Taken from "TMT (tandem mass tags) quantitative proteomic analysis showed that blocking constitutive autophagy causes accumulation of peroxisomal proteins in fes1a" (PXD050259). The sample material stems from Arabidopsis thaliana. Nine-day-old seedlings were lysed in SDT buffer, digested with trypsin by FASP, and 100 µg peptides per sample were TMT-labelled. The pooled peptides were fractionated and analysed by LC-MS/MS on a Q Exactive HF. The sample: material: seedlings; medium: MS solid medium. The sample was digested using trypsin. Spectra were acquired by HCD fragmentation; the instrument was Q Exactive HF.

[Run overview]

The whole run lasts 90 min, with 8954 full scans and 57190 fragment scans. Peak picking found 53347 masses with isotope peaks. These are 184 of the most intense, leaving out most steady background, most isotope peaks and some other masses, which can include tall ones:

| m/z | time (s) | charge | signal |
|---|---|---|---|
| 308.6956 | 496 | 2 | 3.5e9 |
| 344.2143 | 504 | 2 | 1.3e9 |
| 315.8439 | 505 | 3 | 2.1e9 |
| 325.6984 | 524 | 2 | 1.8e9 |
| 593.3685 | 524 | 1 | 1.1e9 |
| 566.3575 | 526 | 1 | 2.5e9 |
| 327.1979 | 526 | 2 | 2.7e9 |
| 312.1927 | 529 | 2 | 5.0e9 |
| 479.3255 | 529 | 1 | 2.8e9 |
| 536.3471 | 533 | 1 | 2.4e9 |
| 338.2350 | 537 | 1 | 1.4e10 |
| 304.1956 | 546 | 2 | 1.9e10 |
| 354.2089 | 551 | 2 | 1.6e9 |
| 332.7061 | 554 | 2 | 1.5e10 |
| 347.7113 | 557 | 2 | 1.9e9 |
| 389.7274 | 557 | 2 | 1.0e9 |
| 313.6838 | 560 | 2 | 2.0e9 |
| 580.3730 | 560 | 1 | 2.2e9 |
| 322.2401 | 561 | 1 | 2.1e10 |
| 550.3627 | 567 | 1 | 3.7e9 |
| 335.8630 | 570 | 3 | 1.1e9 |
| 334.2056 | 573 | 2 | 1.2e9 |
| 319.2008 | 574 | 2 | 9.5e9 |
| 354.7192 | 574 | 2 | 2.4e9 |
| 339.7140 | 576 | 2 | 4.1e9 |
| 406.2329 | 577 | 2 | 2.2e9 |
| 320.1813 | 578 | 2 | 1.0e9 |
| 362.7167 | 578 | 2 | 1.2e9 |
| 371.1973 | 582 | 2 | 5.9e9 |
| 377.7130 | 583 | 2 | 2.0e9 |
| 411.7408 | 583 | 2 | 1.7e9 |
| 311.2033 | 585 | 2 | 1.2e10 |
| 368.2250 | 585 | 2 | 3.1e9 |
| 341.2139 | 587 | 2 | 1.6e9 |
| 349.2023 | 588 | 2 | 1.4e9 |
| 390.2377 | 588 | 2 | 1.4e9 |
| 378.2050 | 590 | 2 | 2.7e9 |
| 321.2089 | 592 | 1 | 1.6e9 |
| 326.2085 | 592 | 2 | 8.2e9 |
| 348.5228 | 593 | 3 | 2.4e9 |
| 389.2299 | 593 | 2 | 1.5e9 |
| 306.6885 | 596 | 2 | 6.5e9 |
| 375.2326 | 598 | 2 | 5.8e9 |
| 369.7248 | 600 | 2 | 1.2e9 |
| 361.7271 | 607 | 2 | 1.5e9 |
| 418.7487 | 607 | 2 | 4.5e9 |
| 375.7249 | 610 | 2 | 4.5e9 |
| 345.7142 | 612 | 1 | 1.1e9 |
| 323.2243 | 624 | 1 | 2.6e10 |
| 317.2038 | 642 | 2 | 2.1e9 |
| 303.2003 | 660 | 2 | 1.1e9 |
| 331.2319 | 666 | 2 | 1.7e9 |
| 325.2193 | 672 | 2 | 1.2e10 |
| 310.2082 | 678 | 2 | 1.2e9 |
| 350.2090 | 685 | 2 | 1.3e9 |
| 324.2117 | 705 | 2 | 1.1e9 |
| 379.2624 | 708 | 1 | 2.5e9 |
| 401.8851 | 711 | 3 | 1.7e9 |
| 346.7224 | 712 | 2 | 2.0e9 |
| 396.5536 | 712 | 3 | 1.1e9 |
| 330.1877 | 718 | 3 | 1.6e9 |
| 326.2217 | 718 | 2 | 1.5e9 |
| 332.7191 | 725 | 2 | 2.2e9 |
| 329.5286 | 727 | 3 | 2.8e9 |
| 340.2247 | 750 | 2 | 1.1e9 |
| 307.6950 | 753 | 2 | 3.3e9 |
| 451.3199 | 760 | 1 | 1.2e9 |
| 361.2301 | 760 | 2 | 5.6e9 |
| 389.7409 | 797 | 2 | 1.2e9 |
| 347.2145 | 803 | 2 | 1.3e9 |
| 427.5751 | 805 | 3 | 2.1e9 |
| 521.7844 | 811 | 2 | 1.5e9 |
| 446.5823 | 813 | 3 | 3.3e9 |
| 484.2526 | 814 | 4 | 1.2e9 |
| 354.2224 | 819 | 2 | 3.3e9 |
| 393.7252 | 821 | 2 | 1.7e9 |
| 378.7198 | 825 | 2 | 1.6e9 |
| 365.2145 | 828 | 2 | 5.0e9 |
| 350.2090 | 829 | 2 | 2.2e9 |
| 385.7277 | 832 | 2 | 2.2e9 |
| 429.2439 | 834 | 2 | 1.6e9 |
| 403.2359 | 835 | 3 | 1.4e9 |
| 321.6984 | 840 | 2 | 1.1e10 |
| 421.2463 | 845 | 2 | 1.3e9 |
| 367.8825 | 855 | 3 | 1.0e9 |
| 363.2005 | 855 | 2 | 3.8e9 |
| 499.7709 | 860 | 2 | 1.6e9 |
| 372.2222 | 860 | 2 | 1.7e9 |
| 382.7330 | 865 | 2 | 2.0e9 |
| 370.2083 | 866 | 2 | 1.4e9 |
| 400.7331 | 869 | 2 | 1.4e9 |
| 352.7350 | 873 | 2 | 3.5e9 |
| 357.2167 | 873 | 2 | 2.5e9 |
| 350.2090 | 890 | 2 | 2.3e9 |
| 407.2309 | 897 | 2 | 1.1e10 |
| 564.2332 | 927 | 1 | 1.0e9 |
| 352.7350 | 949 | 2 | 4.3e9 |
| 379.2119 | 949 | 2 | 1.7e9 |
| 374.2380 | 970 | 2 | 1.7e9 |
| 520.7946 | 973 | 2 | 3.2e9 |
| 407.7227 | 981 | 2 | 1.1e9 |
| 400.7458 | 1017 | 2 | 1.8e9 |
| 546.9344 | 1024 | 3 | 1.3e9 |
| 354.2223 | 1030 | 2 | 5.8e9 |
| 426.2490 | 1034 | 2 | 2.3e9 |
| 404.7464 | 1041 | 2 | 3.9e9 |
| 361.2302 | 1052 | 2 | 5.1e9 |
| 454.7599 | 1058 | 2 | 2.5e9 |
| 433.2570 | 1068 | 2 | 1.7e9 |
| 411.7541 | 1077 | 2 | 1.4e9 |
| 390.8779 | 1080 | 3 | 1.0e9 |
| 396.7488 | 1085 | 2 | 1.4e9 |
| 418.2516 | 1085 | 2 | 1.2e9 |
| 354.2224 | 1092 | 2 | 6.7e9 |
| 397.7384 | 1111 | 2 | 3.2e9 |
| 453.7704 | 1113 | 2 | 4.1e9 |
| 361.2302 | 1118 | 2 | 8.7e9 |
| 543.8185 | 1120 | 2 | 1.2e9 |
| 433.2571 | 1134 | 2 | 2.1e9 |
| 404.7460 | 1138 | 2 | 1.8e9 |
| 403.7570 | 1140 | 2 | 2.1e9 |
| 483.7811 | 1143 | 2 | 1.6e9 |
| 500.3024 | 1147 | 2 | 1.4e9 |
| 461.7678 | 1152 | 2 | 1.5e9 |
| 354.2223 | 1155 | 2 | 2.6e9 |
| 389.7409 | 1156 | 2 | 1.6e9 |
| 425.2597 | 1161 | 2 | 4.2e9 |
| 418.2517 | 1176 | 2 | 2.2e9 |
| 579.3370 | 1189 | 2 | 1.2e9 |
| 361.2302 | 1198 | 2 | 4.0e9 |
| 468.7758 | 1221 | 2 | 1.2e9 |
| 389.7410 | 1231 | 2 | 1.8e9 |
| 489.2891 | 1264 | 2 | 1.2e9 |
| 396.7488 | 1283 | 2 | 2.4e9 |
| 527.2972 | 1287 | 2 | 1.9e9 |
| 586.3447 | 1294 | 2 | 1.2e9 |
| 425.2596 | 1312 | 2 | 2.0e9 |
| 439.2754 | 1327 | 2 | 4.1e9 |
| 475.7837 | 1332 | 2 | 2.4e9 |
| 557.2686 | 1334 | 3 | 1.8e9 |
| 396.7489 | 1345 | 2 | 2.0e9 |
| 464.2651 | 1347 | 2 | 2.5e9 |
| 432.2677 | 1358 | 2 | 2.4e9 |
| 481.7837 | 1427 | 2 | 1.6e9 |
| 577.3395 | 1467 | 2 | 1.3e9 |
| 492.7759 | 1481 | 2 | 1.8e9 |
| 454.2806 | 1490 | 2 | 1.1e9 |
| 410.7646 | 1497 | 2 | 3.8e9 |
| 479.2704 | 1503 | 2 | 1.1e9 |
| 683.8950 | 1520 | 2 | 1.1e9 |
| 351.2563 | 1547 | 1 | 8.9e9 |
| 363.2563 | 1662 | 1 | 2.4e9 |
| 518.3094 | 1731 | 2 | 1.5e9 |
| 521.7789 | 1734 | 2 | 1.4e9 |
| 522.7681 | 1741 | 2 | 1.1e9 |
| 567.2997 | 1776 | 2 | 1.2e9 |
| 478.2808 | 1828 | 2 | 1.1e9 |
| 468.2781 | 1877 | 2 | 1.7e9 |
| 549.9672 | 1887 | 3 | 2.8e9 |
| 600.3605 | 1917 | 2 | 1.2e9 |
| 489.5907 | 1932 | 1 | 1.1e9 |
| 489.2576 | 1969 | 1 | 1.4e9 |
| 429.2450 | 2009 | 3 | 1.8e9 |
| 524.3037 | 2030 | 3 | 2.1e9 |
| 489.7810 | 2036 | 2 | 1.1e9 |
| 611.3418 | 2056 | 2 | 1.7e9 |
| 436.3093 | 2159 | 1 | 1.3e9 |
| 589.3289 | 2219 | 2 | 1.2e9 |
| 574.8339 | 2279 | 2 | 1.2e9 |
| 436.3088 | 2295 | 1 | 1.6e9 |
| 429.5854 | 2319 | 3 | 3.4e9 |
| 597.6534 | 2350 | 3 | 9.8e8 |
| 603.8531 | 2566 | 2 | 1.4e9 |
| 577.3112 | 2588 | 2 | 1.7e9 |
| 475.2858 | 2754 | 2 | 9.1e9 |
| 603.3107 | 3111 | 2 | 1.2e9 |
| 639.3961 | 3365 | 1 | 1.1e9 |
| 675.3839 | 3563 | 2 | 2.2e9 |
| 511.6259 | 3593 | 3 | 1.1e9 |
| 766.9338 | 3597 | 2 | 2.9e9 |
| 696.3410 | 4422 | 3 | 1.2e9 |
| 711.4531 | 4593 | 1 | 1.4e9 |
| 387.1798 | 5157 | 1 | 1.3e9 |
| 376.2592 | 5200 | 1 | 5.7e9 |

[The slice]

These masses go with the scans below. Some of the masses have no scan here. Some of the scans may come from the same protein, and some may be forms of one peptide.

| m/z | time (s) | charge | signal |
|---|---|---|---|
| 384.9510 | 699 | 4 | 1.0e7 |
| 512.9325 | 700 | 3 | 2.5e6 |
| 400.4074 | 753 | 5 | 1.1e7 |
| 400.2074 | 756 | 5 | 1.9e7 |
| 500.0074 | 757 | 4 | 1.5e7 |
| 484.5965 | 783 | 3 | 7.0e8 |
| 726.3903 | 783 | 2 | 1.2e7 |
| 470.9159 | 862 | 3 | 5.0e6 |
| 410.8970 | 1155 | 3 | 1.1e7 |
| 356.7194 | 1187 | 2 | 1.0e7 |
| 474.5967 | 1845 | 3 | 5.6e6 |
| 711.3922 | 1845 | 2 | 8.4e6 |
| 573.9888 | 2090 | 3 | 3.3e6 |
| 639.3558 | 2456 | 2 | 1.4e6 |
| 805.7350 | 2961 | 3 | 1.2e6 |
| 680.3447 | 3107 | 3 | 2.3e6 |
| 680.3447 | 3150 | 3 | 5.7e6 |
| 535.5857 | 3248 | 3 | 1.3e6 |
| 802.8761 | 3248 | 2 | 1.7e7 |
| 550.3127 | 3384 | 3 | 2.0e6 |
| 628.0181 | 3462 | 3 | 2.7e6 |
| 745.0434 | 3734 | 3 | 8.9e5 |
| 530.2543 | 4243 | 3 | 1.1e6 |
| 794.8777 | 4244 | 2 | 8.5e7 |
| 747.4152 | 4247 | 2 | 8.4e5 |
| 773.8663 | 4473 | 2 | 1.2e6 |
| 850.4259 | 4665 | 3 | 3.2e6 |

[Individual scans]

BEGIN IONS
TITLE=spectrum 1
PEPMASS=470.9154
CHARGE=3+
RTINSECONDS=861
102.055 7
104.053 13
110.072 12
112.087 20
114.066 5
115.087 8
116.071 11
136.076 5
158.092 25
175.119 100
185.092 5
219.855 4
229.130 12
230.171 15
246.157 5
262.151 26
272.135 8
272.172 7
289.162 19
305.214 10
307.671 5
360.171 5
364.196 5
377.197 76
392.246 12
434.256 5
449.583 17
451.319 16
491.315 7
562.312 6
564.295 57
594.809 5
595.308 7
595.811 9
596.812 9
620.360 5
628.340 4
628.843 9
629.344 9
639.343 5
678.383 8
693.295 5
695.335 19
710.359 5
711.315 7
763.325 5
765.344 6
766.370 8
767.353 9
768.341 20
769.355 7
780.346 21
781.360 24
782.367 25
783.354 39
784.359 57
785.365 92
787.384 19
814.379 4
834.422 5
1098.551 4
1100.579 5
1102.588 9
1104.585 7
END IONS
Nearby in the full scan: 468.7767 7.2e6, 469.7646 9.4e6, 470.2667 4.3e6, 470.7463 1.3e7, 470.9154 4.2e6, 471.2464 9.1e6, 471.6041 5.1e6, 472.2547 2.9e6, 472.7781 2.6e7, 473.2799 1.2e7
Leading candidate: (tmtpro)-SVESM(ox)ERPR (confidence 0.95)
Protein: Eukaryotic translation initiation factor 4B2 (EIF4B2, Q9SAD7)
Ion assignments: 102.055 is Imm-E, 104.053 is Imm-M, 112.087 is Imm-R-NH3, 158.092 is y1-NH3, 175.119 is y1, 272.172 is y2, 305.214 is whole tag, 392.246 is b1, 449.583 is parent-CH4SO³⁺, 491.315 is b2, 620.360 is b3

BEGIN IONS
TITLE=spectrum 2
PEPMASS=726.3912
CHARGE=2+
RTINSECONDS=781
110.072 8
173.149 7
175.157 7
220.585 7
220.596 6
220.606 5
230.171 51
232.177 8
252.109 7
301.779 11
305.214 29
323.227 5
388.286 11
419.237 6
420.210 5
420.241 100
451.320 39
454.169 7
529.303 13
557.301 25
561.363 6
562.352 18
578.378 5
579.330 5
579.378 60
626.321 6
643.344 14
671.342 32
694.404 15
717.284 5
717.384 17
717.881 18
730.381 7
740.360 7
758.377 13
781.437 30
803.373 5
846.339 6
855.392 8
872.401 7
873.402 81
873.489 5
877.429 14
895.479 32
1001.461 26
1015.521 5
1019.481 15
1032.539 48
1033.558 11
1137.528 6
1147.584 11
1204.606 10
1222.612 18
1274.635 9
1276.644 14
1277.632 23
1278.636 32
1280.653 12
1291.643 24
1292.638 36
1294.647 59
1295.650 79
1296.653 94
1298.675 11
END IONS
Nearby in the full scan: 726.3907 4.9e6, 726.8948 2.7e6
Leading candidate: (tmtpro)-DHNSDQK(tmtpro) (confidence 0.99)
Protein: Mitochondrial outer membrane protein porin 1 (VDAC1, Q9SRH5)
Ion assignments: 110.072 is Imm-H, 252.109 is int. HN, 305.214 is whole tag, 420.241 is b1, 451.320 is y1, 454.169 is int. HNSD, 529.303 is a2, 557.301 is b2, 562.352 is y2-NH3, 579.378 is y2, 643.344 is a3, 671.342 is b3, 694.404 is y3, 717.384 is parent-H2O²⁺, 717.881 is parent-NH3²⁺, 730.381 is a4, 740.360 is b4-H2O, 758.377 is b4, 781.437 is y4, 855.392 is b5-H2O, 873.402 is b5, 895.479 is y5, 1001.461 is b6, 1015.521 is y6-NH3, 1032.539 is y6

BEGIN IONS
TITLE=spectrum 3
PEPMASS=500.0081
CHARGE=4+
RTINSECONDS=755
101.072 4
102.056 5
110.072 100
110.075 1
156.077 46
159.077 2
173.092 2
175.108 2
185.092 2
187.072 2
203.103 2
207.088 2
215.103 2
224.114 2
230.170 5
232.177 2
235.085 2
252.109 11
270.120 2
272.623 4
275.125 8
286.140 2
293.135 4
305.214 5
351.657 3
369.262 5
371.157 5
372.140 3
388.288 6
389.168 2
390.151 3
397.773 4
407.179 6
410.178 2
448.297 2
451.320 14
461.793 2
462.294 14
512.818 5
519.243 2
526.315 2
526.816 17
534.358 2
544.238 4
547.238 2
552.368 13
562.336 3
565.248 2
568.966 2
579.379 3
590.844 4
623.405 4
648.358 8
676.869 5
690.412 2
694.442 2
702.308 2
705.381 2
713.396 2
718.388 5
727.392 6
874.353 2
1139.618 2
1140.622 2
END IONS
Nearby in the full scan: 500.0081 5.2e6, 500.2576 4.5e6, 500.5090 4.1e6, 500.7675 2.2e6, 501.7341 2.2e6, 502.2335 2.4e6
Leading candidate: (tmtpro)-K(tmtpro)GEEAGDGTHNHH (confidence 0.99)
Protein: NADH dehydrogenase [ubiquinone] iron-sulfur protein 5-A (At2g47690, O82238)
Ion assignments: 102.056 is Imm-E, 110.072 is Imm-H, 156.077 is y1, 159.077 is int. GT, 187.072 is int. GE, 224.114 is int. HN-CO, 252.109 is int. HN, 272.623 is y4²⁺, 275.125 is y2-H2O, 293.135 is y2, 305.214 is whole tag, 351.657 is y6²⁺, 369.262 is b1²⁺, 389.168 is y3-H2O, 390.151 is y3-NH3, 397.773 is b2²⁺, 407.179 is y3, 410.178 is int. GTHN, 462.294 is b3²⁺, 526.816 is b4²⁺, 544.238 is y4, 562.336 is b5²⁺, 568.966 is b11³⁺, 590.844 is b6²⁺, 648.358 is b7²⁺, 676.869 is b8²⁺, 702.308 is y6, 718.388 is b9-H2O²⁺, 727.392 is b9²⁺, 874.353 is y8

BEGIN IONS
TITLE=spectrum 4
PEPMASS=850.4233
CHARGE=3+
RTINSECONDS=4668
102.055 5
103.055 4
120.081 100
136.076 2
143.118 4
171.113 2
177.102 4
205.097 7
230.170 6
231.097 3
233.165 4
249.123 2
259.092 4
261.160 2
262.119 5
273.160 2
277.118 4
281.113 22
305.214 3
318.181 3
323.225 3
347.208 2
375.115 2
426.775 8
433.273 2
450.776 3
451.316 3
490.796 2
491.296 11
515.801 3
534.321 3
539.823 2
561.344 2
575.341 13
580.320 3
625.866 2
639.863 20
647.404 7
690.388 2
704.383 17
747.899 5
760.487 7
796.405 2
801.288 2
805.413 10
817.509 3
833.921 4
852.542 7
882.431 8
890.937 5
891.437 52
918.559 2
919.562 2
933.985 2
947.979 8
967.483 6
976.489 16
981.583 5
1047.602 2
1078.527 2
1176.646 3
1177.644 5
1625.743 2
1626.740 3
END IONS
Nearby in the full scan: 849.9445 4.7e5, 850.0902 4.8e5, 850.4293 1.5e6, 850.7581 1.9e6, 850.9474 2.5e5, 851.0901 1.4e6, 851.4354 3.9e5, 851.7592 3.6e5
Leading candidate: (tmtpro)-K(tmtpro)DEPAEESDGDLGFGLFD (confidence 0.99)
Protein: Large ribosomal subunit protein P1w (RPP1A, Q8LCW9) (or a close relative)
Ion assignments: 102.055 is Imm-E, 120.081 is Imm-F, 143.118 is int. LG-CO, 171.113 is int. LG, 177.102 is int. GF-CO, 205.097 is int. GF, 231.097 is int. EE-CO, 233.165 is int. LF-CO, 259.092 is int. EE, 261.160 is int. LF, 262.119 is int. GFG, 281.113 is y2, 305.214 is whole tag, 318.181 is int. LGF, 375.115 is int. SDGD, 426.775 is b2²⁺, 491.296 is b3²⁺, 539.823 is b4²⁺, 575.341 is b5²⁺, 639.863 is b6²⁺, 704.383 is b7²⁺, 747.899 is b8²⁺, 796.405 is b9-H2O²⁺, 805.413 is b9²⁺, 833.921 is b10²⁺, 852.542 is b2, 882.431 is b11-H2O²⁺, 891.437 is b11²⁺, 947.979 is b12²⁺, 967.483 is b13-H2O²⁺, 976.489 is b13²⁺, 981.583 is b3, 1078.527 is b15²⁺

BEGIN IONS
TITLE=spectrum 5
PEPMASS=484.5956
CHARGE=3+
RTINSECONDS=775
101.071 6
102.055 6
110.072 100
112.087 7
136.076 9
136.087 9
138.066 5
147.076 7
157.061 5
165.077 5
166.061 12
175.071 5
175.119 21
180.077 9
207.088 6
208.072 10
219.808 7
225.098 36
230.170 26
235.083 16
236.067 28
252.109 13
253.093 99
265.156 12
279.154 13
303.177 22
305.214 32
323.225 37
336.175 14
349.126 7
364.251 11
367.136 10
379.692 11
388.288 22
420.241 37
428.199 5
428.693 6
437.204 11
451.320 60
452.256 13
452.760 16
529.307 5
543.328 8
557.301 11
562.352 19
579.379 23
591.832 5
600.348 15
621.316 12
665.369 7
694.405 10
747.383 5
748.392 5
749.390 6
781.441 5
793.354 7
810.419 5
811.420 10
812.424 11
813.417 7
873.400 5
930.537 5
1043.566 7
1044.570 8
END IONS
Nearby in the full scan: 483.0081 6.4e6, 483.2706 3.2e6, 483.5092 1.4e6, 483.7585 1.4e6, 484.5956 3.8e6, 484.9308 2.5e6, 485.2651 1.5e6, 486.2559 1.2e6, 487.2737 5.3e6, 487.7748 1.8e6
The same neutral mass as scan 2, at another charge and at about the same time. The peaks in common include scan 2's b1, b2, b5, y1, y2, y3 and y4.
Leading candidate: (tmtpro)-DHNSDQK(tmtpro) (confidence 0.99)
Protein: Mitochondrial outer membrane protein porin 1 (VDAC1, Q9SRH5)
Ion assignments: 101.071 is Imm-Q, 110.072 is Imm-H, 279.154 is b2²⁺, 305.214 is whole tag, 336.175 is b3²⁺, 379.692 is b4²⁺, 420.241 is b1, 428.199 is b5-H2O²⁺, 428.693 is b5-NH3²⁺, 437.204 is b5²⁺, 451.320 is y1, 529.307 is a2, 557.301 is b2, 562.352 is y2-NH3, 579.379 is y2, 694.405 is y3, 781.441 is y4, 873.400 is b5

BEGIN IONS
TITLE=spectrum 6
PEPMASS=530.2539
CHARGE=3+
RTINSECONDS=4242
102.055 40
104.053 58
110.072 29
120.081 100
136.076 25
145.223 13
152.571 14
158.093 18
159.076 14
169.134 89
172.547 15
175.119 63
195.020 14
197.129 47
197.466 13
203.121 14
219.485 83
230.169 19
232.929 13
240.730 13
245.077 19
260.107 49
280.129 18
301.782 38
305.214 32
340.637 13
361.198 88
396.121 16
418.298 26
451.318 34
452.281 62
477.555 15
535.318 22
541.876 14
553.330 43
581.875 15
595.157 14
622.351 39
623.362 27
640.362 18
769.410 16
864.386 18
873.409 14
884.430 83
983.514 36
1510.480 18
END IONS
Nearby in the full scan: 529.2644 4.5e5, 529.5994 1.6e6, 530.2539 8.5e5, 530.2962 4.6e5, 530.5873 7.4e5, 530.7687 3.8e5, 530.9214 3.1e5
Leading candidate: (tmtpro)-FTSEDVMQNVD (confidence 0.99)
Protein: Large ribosomal subunit protein uL24z (RPL26A, P51414)
Ion assignments: 102.055 is Imm-E, 104.053 is Imm-M, 120.081 is Imm-F, 305.214 is whole tag, 452.281 is b1, 535.318 is b2-H2O, 553.330 is b2, 622.351 is b3-H2O, 640.362 is b3, 769.410 is b4, 884.430 is b5, 983.514 is b6

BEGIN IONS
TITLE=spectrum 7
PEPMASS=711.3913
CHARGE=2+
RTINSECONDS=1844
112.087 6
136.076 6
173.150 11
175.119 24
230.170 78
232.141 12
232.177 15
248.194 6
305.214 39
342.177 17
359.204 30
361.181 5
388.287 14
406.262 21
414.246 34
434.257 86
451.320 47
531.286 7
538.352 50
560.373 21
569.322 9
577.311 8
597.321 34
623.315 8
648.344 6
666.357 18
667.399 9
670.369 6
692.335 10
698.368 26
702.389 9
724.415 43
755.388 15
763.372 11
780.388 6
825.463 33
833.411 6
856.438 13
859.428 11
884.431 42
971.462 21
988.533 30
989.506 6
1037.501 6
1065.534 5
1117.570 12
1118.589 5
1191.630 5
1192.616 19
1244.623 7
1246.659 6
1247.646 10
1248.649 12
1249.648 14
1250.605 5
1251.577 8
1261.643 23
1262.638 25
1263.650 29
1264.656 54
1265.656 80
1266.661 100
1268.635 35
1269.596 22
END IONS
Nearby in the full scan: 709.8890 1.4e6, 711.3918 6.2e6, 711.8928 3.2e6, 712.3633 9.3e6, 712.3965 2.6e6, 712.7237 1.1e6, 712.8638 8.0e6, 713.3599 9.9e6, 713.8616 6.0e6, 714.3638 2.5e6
Leading candidate: (tmtpro)-EYTGESK(tmtpro) (confidence 0.99)
Protein: Probable pectate lyase 8 (At3g07010, Q9M8Z8)
Ion assignments: 136.076 is Imm-Y, 305.214 is whole tag, 406.262 is a1, 434.257 is b1, 451.320 is y1, 538.352 is y2, 569.322 is a2, 597.321 is b2, 667.399 is y3, 670.369 is a3, 698.368 is b3, 702.389 is parent-H2O²⁺, 724.415 is y4, 755.388 is b4, 825.463 is y5, 856.438 is a5, 884.431 is b5, 971.462 is b6, 988.533 is y6

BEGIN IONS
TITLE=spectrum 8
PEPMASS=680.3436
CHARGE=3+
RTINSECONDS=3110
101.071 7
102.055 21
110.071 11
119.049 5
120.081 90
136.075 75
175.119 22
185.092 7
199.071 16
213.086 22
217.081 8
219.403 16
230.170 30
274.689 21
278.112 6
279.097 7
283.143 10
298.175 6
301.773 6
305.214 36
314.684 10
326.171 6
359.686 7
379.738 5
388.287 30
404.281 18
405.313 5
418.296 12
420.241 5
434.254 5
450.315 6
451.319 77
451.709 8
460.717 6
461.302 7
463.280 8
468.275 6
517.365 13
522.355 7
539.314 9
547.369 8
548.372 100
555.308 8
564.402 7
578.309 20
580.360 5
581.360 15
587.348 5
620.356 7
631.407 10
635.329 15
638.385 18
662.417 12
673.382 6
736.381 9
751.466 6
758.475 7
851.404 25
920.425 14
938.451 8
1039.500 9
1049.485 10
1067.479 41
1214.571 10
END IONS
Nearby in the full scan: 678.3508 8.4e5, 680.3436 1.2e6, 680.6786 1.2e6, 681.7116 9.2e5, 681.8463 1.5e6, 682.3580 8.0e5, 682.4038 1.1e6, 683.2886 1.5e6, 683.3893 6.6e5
Leading candidate: (tmtpro)-GTN(deam)GTDSEFYNPK(tmtpro) (confidence 0.99)
Protein: Thylakoid lumenal 19 kDa protein, chloroplastic (At3g63540, P82658)
Ion assignments: 102.055 is Imm-E, 120.081 is Imm-F, 136.075 is Imm-Y, 199.071 is int. TN(deam)-H2O, 217.081 is int. TN(deam), 274.689 is y2²⁺, 278.112 is int. YN, 305.214 is whole tag, 451.319 is y1, 463.280 is b2, 548.372 is y2, 578.309 is b3, 635.329 is b4, 662.417 is y3, 736.381 is b5, 851.404 is b6, 920.425 is b7-H2O, 1067.479 is b8

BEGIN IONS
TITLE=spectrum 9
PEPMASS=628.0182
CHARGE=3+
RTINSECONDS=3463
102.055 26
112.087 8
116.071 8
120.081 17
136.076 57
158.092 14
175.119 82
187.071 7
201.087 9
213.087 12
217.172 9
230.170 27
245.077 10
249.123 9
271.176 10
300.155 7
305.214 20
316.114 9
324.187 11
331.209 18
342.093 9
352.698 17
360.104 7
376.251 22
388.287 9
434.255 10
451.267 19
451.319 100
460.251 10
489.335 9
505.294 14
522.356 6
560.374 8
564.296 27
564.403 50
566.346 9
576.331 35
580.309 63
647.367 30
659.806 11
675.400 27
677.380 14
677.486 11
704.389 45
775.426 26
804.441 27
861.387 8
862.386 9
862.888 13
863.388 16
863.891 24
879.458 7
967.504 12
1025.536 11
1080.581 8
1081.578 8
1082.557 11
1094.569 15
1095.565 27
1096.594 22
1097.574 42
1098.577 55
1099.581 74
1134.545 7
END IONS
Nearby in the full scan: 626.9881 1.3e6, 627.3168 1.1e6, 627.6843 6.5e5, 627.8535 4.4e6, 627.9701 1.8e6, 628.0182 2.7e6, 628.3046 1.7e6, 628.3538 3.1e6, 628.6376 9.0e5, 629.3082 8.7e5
Leading candidate: (tmtpro)-EAAAGAEDDALLK(tmtpro) (confidence 0.99)
Protein: tRNA pseudouridine synthase (At5g35400, F4JZU2)
Ion assignments: 102.055 is Imm-E, 300.155 is int. DAL, 305.214 is whole tag, 316.114 is int. AED, 342.093 is int. EDD-H2O, 360.104 is int. EDD, 434.255 is b1, 451.319 is y1, 505.294 is b2, 564.403 is y2, 576.331 is b3, 647.367 is b4, 677.486 is y3, 704.389 is b5, 775.426 is b6

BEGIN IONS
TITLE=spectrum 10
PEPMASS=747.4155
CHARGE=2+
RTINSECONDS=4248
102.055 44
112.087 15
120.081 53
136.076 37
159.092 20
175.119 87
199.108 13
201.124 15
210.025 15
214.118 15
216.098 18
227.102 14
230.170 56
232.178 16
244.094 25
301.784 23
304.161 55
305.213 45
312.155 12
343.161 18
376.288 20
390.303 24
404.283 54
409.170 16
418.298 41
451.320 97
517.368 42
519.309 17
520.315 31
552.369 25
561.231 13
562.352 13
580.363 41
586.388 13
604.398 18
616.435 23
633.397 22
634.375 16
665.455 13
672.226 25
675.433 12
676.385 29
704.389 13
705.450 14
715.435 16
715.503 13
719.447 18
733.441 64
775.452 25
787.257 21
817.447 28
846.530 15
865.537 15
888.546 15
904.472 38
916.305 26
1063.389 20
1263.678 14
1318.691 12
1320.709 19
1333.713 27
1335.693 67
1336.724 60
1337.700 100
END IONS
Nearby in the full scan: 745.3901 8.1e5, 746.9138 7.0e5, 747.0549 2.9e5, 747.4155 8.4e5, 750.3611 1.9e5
Leading candidate: (tmtpro)-LEEVLATEER with an M+1 precursor (confidence 0.99)
Protein: ABC transporter C family member 2 (ABCC2, Q42093)
Ion assignments: 102.055 is Imm-E, 112.087 is Imm-R-NH3, 175.119 is y1, 304.161 is y2, 305.213 is whole tag, 390.303 is a1, 418.298 is b1, 676.385 is b3, 775.452 is b4, 817.447 is y7, 888.546 is b5, 1318.691 is b9

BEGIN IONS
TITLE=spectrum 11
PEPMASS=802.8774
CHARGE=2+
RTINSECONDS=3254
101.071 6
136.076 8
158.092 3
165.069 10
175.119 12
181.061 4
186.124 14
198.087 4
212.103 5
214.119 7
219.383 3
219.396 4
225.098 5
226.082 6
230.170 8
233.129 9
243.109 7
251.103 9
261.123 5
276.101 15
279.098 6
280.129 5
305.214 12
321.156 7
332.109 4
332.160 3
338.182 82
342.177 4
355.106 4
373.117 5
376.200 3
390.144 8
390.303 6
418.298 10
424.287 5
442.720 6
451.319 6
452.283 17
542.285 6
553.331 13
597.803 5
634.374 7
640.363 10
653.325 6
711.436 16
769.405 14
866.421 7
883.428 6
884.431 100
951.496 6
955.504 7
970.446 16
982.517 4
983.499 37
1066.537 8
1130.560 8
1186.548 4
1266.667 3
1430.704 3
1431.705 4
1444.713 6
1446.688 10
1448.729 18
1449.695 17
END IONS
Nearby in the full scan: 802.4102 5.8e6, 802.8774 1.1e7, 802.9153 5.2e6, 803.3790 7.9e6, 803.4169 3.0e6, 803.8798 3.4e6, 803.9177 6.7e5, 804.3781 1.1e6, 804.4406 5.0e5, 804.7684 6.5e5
Compared with scan 6, the neutral mass is about 16.00 Da heavier. Recurring here: scan 6's b1, b2, b3, b4, b5 and b6.
Leading candidate: (tmtpro)-FTSEDVM(ox)QNVD (confidence 0.95)
Protein: Large ribosomal subunit protein uL24z (RPL26A, P51414)
Ion assignments: 101.071 is Imm-Q, 305.214 is whole tag, 332.109 is int. SED, 342.177 is int. QNV, 390.144 is int. M(ox)QN, 424.287 is a1, 452.283 is b1, 553.331 is b2, 640.363 is b3, 769.405 is b4, 866.421 is b5-H2O, 884.431 is b5, 955.504 is a6, 983.499 is b6, 1066.537 is b7-CH4SO

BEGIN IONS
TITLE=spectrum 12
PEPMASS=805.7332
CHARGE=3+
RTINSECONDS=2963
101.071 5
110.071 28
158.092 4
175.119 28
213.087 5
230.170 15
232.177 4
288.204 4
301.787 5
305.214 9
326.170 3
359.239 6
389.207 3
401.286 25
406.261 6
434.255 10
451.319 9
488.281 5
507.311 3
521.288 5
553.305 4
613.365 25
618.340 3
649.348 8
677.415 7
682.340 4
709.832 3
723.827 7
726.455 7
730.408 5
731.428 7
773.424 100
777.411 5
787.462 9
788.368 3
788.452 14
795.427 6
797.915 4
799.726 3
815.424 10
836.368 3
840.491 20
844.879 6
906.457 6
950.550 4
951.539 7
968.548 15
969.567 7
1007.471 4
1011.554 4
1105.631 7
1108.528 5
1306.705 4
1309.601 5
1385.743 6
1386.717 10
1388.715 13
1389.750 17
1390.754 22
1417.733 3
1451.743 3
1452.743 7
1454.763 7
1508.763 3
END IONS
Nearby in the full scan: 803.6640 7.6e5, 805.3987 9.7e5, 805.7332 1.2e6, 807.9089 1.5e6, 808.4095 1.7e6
Leading candidate: (tmtpro)-ESQQESDSNHQNLPDLIR with an M+1 precursor (confidence 0.99)
Protein: Eukaryotic translation initiation factor 4B2 (EIF4B2, Q9SAD7)
Ion assignments: 101.071 is Imm-Q, 110.071 is Imm-H, 158.092 is y1-NH3, 175.119 is y1, 213.087 is int. PD, 288.204 is y2, 305.214 is whole tag, 326.170 is int. LPD, 401.286 is y3, 406.261 is a1, 434.255 is b1, 521.288 is b2, 553.305 is y9²⁺, 613.365 is y5, 649.348 is b3, 723.827 is b10²⁺, 726.455 is y6, 777.411 is b4, 799.726 is parent-NH3³⁺, 836.368 is b12-NH3²⁺, 840.491 is y7, 844.879 is b12²⁺, 906.457 is b5, 950.550 is y8-H2O, 951.539 is y8-NH3, 968.548 is y8, 1007.471 is b15²⁺, 1105.631 is y9, 1108.528 is b7, 1306.705 is y11, 1309.601 is b9, 1508.763 is y13

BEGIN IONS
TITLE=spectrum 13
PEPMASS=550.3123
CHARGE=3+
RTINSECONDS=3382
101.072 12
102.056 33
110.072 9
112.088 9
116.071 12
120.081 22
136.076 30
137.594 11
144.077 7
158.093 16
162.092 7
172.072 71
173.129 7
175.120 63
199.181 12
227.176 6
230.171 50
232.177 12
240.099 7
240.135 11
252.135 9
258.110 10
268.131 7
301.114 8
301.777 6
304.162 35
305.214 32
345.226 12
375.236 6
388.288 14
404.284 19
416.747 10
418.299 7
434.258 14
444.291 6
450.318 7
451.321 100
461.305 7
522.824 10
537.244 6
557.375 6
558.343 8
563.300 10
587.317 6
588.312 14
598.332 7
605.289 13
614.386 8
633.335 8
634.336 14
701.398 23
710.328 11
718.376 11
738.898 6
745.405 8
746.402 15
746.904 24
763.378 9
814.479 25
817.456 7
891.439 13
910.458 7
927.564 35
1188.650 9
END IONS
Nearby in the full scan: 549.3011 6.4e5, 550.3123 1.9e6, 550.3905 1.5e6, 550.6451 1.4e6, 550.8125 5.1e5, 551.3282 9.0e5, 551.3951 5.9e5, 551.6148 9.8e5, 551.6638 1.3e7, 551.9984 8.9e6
Leading candidate: (tmtpro)-RLEEVLATEER (confidence 0.99)
Protein: ABC transporter C family member 2 (ABCC2, Q42093)
Ion assignments: 102.056 is Imm-E, 112.088 is Imm-R-NH3, 158.093 is y1-NH3, 175.120 is y1, 304.162 is y2, 305.214 is whole tag, 416.747 is b4²⁺, 522.824 is b6²⁺, 557.375 is b2-NH3, 558.343 is b7²⁺, 605.289 is y5, 718.376 is y6, 814.479 is b4-H2O

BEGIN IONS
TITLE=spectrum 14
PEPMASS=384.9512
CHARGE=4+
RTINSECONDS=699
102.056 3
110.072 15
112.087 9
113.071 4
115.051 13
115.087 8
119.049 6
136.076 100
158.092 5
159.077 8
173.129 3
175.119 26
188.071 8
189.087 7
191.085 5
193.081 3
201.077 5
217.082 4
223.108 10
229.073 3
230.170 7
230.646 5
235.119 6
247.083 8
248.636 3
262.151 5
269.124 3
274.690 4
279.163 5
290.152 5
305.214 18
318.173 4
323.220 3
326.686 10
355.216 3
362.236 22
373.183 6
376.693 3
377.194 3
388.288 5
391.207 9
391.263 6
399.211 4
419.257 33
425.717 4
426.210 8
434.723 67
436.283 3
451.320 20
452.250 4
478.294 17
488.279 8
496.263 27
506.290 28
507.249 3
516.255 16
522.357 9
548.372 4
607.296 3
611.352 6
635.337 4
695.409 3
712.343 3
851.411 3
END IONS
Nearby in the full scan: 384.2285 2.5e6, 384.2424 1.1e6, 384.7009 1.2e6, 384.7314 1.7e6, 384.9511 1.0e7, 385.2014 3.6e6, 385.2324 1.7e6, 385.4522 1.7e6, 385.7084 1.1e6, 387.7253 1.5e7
Leading candidate: (tmtpro)-GGSYSERPHSR (confidence 0.99)
Protein: Eukaryotic translation initiation factor 4B2 (EIF4B2, Q9SAD7)
Ion assignments: 102.056 is Imm-E, 110.072 is Imm-H, 112.087 is Imm-R-NH3, 136.076 is Imm-Y, 158.092 is y1-NH3, 175.119 is y1, 189.087 is int. SE-CO, 217.082 is int. SE, 235.119 is int. PH, 248.636 is y4²⁺, 262.151 is y2, 290.152 is y7³⁺, 305.214 is whole tag, 318.173 is y5-NH3²⁺, 326.686 is y5²⁺, 362.236 is b1, 373.183 is int. SER, 391.207 is y6²⁺, 391.263 is a2, 399.211 is y3, 419.257 is b2, 425.717 is y7-H2O²⁺, 426.210 is y7-NH3²⁺, 434.723 is y7²⁺, 478.294 is a3, 488.279 is b3-H2O, 496.263 is y4, 506.290 is b3, 507.249 is y8-H2O²⁺, 516.255 is y8²⁺, 635.337 is y5-NH3, 851.411 is y7-NH3

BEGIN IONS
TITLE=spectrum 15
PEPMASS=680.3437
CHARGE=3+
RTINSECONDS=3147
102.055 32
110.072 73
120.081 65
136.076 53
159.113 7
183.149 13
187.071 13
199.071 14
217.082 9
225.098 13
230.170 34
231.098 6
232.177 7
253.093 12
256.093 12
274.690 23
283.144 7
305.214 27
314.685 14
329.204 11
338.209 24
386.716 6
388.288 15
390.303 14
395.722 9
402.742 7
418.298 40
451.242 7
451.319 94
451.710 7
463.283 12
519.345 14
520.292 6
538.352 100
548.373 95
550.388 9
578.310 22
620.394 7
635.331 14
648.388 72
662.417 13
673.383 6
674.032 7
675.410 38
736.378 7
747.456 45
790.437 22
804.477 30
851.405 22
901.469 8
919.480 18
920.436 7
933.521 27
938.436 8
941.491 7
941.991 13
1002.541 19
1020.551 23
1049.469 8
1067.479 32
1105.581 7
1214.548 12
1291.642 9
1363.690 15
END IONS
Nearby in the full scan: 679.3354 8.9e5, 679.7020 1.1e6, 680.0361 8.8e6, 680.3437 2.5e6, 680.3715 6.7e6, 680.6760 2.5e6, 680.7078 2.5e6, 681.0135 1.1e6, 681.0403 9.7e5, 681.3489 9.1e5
Same precursor as scan 8. The peaks in common include scan 8's b4, b5, b6, b8, y1, y2, y2²⁺ and y3.
Leading candidate: (tmtpro)-GTN(deam)GTDSEFYNPK(tmtpro) (confidence 0.99)
Protein: Thylakoid lumenal 19 kDa protein, chloroplastic (At3g63540, P82658)
Ion assignments: 102.055 is Imm-E, 120.081 is Imm-F, 136.076 is Imm-Y, 274.690 is y2²⁺, 305.214 is whole tag, 451.319 is y1, 463.283 is b2, 548.373 is y2, 578.310 is b3, 635.331 is b4, 662.417 is y3, 736.378 is b5, 851.405 is b6, 938.436 is b7, 1049.469 is b8-H2O, 1067.479 is b8, 1214.548 is b9

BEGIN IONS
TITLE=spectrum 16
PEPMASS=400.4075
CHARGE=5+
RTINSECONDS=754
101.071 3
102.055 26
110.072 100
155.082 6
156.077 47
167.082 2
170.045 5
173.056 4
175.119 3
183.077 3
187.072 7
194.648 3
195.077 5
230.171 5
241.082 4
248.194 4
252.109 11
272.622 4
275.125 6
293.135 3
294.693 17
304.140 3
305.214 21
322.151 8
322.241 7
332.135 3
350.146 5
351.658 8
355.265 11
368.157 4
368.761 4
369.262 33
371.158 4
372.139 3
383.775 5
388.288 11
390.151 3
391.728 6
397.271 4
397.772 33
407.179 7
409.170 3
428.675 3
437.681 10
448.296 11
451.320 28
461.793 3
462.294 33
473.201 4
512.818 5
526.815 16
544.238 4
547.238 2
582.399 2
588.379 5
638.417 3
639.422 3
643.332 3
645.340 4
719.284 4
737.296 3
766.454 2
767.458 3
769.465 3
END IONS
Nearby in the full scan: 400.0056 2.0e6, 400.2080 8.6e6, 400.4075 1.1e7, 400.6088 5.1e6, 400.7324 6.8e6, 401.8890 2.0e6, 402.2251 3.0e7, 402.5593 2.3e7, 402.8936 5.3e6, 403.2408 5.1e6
Leading candidate: (tmtpro)-K(tmtpro)GEEAGDGTHNHH with an M+1 precursor (confidence 0.99)
Protein: NADH dehydrogenase [ubiquinone] iron-sulfur protein 5-A (At2g47690, O82238)
Ion assignments: 102.055 is Imm-E, 110.072 is Imm-H, 156.077 is y1, 173.056 is int. GD, 187.072 is int. GE, 252.109 is int. HN, 272.622 is y4²⁺, 275.125 is y2-H2O, 293.135 is y2, 305.214 is whole tag, 351.658 is y6²⁺, 369.262 is b1²⁺, 390.151 is y3-NH3, 397.772 is b2²⁺, 407.179 is y3, 409.170 is y7²⁺, 428.675 is y8-H2O²⁺, 437.681 is y8²⁺, 462.294 is b3²⁺, 473.201 is y9²⁺, 526.815 is b4²⁺, 544.238 is y4

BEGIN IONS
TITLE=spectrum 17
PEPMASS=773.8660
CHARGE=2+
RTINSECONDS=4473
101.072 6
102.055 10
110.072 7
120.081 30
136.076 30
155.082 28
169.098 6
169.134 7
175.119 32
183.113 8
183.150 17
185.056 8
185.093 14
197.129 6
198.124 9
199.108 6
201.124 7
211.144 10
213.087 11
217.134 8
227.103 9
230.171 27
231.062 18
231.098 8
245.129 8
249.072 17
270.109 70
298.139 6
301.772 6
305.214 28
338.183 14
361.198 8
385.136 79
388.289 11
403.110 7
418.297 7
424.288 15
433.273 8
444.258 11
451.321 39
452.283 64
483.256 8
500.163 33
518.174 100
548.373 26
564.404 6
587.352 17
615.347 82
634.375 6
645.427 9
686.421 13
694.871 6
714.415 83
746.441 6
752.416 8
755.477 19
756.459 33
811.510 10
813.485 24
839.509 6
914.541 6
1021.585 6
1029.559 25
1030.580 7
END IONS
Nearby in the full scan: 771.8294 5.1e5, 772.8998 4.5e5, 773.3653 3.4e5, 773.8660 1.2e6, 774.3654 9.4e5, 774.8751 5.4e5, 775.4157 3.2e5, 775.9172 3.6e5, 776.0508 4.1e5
Leading candidate: (tmtpro)-FYVVTDPGDDD (confidence 0.99)
Protein: Probable pectate lyase 8 (At3g07010, Q9M8Z8)
Ion assignments: 120.081 is Imm-F, 136.076 is Imm-Y, 155.082 is int. PG, 183.113 is int. VT-H2O, 185.093 is int. DP-CO, 201.124 is int. VT, 213.087 is int. DP, 231.062 is y2-H2O, 249.072 is y2, 270.109 is int. DPG, 305.214 is whole tag, 385.136 is int. DPGD, 403.110 is y4-H2O, 424.288 is a1, 452.283 is b1, 500.163 is y5-H2O, 518.174 is y5, 587.352 is a2, 615.347 is b2, 686.421 is a3, 714.415 is b3, 813.485 is b4, 1029.559 is b6

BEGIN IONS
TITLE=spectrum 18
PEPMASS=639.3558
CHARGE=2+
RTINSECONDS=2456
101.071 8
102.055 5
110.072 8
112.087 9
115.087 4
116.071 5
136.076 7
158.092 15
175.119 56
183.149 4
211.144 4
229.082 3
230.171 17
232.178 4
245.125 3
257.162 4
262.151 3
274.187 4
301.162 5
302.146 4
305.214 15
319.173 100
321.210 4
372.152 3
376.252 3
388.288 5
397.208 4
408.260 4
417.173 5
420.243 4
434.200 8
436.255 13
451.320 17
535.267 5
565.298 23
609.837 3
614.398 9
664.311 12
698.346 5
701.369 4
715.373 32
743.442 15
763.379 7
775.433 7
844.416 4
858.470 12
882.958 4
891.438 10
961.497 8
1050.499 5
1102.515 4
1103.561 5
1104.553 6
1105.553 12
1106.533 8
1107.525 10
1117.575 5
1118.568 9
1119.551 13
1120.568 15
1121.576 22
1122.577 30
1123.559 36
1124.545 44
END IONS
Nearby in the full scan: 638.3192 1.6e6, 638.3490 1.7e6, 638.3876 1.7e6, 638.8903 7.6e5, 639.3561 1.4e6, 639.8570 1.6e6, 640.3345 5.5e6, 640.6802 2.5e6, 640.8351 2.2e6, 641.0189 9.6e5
Leading candidate: (tmtpro)-DDEVQIVR (confidence 0.99)
Protein: Large ribosomal subunit protein uL24z (RPL26A, P51414)
Ion assignments: 101.071 is Imm-Q, 102.055 is Imm-E, 112.087 is Imm-R-NH3, 158.092 is y1-NH3, 175.119 is y1, 257.162 is y2-NH3, 274.187 is y2, 305.214 is whole tag, 420.243 is b1, 535.267 is b2, 614.398 is y5, 664.311 is b3, 743.442 is y6, 763.379 is b4, 858.470 is y7, 891.438 is b5
Apparently also in the isolation window: (tmtpro)-MEPLADGSR (2+), giving 262.151 is y2, 319.173 is y3, 434.200 is y4, 565.298 is b2, 715.373 is y7, 775.433 is b4, 844.416 is y8, 961.497 is b6, 1105.553 is b8

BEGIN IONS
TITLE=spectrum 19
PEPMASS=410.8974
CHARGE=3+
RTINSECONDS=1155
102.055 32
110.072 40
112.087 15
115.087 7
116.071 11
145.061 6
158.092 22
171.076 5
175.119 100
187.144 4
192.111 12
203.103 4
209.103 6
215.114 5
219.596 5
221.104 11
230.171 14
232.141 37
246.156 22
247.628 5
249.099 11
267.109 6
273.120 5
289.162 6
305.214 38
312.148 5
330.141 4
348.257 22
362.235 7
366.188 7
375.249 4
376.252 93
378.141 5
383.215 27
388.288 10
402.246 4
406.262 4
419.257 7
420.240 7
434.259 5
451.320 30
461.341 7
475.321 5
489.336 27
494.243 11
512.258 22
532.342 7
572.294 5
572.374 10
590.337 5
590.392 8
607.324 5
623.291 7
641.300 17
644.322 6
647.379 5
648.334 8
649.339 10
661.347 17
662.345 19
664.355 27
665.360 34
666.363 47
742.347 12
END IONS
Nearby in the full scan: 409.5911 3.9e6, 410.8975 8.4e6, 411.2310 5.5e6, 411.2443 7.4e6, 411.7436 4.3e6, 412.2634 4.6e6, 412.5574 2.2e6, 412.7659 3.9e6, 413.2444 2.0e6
Leading candidate: (tmtpro)-ALTEEHAR (confidence 0.99)
Protein: Uncharacterized protein At1g21370 (Q84W62)
Ion assignments: 102.055 is Imm-E, 110.072 is Imm-H, 112.087 is Imm-R-NH3, 158.092 is y1-NH3, 175.119 is y1, 192.111 is y3²⁺, 209.103 is int. HA, 246.156 is y2, 247.628 is y4-H2O²⁺, 249.099 is int. EH-H2O, 267.109 is int. EH, 305.214 is whole tag, 312.148 is y5-H2O²⁺, 348.257 is a1, 366.188 is y3-NH3, 376.252 is b1, 383.215 is y3, 461.341 is a2, 489.336 is b2, 494.243 is y4-H2O, 512.258 is y4, 572.374 is b3-H2O, 623.291 is y5-H2O, 641.300 is y5, 742.347 is y6

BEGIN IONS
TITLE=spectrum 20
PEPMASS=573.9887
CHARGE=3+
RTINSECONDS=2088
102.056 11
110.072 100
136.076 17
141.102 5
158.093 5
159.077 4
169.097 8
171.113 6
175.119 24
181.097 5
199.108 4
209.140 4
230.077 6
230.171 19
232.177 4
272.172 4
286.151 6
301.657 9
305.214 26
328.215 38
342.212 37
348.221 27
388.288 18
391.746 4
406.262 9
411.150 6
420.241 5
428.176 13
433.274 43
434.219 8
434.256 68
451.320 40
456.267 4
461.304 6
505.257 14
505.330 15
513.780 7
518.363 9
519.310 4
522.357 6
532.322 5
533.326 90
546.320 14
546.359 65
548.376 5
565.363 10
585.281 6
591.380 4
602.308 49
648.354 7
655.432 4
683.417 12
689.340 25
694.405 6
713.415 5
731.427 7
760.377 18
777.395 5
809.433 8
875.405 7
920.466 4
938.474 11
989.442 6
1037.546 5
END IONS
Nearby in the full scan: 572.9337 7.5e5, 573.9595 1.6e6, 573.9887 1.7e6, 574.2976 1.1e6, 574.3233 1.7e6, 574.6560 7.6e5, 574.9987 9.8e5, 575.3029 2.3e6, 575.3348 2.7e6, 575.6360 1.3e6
Leading candidate: (tmtpro)-QLHVEDENK(tmtpro) (confidence 0.99)
Protein: Protein OS-9 homolog (OS9, Q8GWH3)
Ion assignments: 102.056 is Imm-E, 110.072 is Imm-H, 305.214 is whole tag, 342.212 is b3²⁺, 391.746 is b4²⁺, 433.274 is b1, 451.320 is y1, 456.267 is b5²⁺, 513.780 is b6²⁺, 518.363 is a2, 546.359 is b2, 565.363 is y2, 683.417 is b3, 694.405 is y3, 809.433 is y4, 920.466 is y5-H2O, 938.474 is y5, 1037.546 is y6

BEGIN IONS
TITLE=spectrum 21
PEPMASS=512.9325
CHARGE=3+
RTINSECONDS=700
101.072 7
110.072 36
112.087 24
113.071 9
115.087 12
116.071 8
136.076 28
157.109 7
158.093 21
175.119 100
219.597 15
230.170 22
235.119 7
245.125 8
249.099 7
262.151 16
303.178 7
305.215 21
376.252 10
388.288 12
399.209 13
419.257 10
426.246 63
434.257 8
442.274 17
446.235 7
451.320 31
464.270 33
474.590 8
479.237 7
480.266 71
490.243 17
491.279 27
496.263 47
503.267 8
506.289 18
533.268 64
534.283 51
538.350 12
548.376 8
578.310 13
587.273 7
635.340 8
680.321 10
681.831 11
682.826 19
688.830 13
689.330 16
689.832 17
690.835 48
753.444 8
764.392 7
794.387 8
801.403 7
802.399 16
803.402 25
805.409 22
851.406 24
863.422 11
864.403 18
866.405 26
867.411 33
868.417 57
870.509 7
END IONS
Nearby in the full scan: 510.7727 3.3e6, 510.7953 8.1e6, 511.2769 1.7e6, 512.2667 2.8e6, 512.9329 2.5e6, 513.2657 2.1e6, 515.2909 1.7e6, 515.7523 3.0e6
Same neutral mass as scan 14, in a different charge state and at about the same time. Shared peaks include scan 14's b2, b3, y1, y2, y3 and y4.
Leading candidate: (tmtpro)-GGSYSERPHSR (confidence 0.99)
Protein: Eukaryotic translation initiation factor 4B2 (EIF4B2, Q9SAD7)
Ion assignments: 110.072 is Imm-H, 112.087 is Imm-R-NH3, 136.076 is Imm-Y, 157.109 is y1-H2O, 158.093 is y1-NH3, 175.119 is y1, 245.125 is y2-NH3, 262.151 is y2, 305.215 is whole tag, 399.209 is y3, 419.257 is b2, 479.237 is y4-NH3, 496.263 is y4, 506.289 is b3, 635.340 is y5-NH3, 851.406 is y7-NH3, 867.411 is b6-H2O

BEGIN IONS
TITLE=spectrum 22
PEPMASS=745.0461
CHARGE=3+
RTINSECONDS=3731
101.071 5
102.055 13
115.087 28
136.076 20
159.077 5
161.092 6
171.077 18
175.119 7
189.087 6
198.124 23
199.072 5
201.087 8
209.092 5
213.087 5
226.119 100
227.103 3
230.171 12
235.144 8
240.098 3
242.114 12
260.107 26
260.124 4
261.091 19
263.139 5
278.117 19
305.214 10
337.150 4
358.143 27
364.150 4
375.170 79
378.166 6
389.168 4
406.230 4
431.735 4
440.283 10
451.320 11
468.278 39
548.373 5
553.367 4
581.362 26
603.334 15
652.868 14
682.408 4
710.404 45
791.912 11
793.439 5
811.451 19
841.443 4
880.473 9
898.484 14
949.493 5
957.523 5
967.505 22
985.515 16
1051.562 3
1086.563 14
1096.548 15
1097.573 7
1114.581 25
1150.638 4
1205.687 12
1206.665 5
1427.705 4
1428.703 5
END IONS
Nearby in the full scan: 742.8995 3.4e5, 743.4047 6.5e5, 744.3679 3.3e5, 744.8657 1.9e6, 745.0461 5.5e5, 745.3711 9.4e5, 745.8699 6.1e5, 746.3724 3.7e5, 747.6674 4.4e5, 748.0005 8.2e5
Leading candidate: TSAEYVYDVPEGWK(tmtpro)ER (confidence 0.90)
Protein: Thylakoid lumenal 19 kDa protein, chloroplastic (At3g63540, P82658)
Ion assignments: 102.055 is Imm-E, 136.076 is Imm-Y, 161.092 is a2, 171.077 is b2-H2O, 175.119 is y1, 189.087 is b2, 242.114 is b3-H2O, 260.124 is b3, 305.214 is whole tag, 389.168 is b4, 603.334 is y7²⁺, 652.868 is y8²⁺, 791.912 is y10²⁺, 841.443 is y11²⁺

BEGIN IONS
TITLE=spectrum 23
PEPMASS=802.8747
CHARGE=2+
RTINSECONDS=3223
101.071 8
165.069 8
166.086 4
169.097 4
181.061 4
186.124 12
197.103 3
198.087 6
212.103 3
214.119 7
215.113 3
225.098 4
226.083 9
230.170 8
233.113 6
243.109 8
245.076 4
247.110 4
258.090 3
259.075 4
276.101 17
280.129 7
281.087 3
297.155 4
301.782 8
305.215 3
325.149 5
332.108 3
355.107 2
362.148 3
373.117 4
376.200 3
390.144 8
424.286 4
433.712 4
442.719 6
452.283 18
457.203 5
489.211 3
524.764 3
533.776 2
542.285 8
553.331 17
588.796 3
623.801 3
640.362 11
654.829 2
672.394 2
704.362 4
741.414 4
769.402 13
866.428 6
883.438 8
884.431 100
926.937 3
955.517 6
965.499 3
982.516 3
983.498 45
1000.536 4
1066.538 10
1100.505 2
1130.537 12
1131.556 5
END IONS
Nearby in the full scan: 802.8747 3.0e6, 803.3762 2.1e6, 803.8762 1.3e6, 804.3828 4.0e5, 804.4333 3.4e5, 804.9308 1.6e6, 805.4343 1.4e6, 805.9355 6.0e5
Same precursor as scan 11. The peaks in common include scan 11's b1, b2, b3, b4, b5 and b6.
Leading candidate: (tmtpro)-FTSEDVM(ox)QNVD (confidence 0.99)
Protein: Large ribosomal subunit protein uL24z (RPL26A, P51414)
Ion assignments: 101.071 is Imm-Q, 186.124 is int. NV-CO, 214.119 is int. NV, 215.113 is int. QN-CO, 233.113 is y2, 243.109 is int. QN, 245.076 is int. ED, 247.110 is int. VM(ox), 276.101 is int. M(ox)Q, 305.215 is whole tag, 332.108 is int. SED, 390.144 is int. M(ox)QN, 424.286 is a1, 452.283 is b1, 457.203 is y4-H2O, 489.211 is int. VM(ox)QN, 553.331 is b2, 640.362 is b3, 741.414 is a4, 769.402 is b4, 866.428 is b5-H2O, 884.431 is b5, 983.498 is b6, 1066.538 is b7-CH4SO, 1130.537 is b7

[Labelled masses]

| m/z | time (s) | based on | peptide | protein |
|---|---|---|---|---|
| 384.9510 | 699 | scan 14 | (tmtpro)-GGSYSERPHSR | EIF4B2 |
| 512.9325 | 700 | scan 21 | (tmtpro)-GGSYSERPHSR | EIF4B2 |
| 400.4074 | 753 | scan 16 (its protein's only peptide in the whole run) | (tmtpro)-K(tmtpro)GEEAGDGTHNHH with an M+1 precursor | At2g47690 (rests on one peptide) |
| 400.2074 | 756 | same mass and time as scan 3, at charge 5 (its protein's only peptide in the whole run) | (tmtpro)-K(tmtpro)GEEAGDGTHNHH | At2g47690 (rests on one peptide) |
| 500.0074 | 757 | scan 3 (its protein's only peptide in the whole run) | (tmtpro)-K(tmtpro)GEEAGDGTHNHH | At2g47690 (rests on one peptide) |
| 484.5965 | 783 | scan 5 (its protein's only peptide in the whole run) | (tmtpro)-DHNSDQK(tmtpro) | VDAC1 (rests on one peptide) |
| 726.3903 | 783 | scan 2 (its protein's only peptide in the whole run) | (tmtpro)-DHNSDQK(tmtpro) | VDAC1 (rests on one peptide) |
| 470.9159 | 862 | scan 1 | (tmtpro)-SVESM(ox)ERPR | EIF4B2 |
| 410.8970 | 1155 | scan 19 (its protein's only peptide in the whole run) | (tmtpro)-ALTEEHAR | Uncharacterized protein At1g21370 (Q84W62) (rests on one peptide) |
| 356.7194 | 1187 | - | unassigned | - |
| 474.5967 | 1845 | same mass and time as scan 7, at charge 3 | (tmtpro)-EYTGESK(tmtpro) | At3g07010 |
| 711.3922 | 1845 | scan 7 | (tmtpro)-EYTGESK(tmtpro) | At3g07010 |
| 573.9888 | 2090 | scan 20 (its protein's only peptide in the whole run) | (tmtpro)-QLHVEDENK(tmtpro) | OS9 (rests on one peptide) |
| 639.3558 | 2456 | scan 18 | (tmtpro)-DDEVQIVR | RPL26A |
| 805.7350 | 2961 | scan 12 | (tmtpro)-ESQQESDSNHQNLPDLIR with an M+1 precursor | EIF4B2 |
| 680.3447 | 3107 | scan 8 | (tmtpro)-GTN(deam)GTDSEFYNPK(tmtpro) | At3g63540 |
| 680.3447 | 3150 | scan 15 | (tmtpro)-GTN(deam)GTDSEFYNPK(tmtpro) | At3g63540 |
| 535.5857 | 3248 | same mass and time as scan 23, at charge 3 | (tmtpro)-FTSEDVM(ox)QNVD | RPL26A |
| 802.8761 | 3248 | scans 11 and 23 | (tmtpro)-FTSEDVM(ox)QNVD | RPL26A |
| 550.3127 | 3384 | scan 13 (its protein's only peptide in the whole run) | (tmtpro)-RLEEVLATEER | ABCC2 (rests on one peptide) |
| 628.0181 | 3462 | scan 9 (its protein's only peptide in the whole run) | (tmtpro)-EAAAGAEDDALLK(tmtpro) | tRNA pseudouridine synthase (F4JZU2) (rests on one peptide) |
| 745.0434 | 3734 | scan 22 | TSAEYVYDVPEGWK(tmtpro)ER | At3g63540 |
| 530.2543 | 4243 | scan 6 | (tmtpro)-FTSEDVMQNVD | RPL26A |
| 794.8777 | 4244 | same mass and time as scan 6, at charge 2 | (tmtpro)-FTSEDVMQNVD | RPL26A |
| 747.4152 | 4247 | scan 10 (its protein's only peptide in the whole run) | (tmtpro)-LEEVLATEER with an M+1 precursor | ABCC2 (rests on one peptide) |
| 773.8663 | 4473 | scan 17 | (tmtpro)-FYVVTDPGDDD | At3g07010 |
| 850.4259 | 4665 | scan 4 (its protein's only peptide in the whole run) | (tmtpro)-K(tmtpro)DEPAEESDGDLGFGLFD | RPP1A (or a close relative) (rests on one peptide) |

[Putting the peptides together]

- Scans 1, 12, 14 and 21: 3 peptides of Eukaryotic translation initiation factor 4B2 (EIF4B2, Q9SAD7). These scans cover residues 429-446, 480-490 and 499-507 of its 549 residues.
- Scans 6, 11, 18 and 23: 2 peptides of Large ribosomal subunit protein uL24z (RPL26A, P51414). These scans cover residues 52-59 and 136-146 of its 146 residues.
- Scans 7 and 17: 2 peptides of Probable pectate lyase 8 (At3g07010, Q9M8Z8). These scans cover residues 106-116 and 348-354 of its 416 residues.
- Scans 8, 15 and 22: 2 peptides of Thylakoid lumenal 19 kDa protein, chloroplastic (At3g63540, P82658). These scans cover residues 82-97 and 105-117 of its 229 residues.
- Scans 10 and 13: 2 peptides of ABC transporter C family member 2 (ABCC2, Q42093). These scans cover residues 589-599 of its 1623 residues.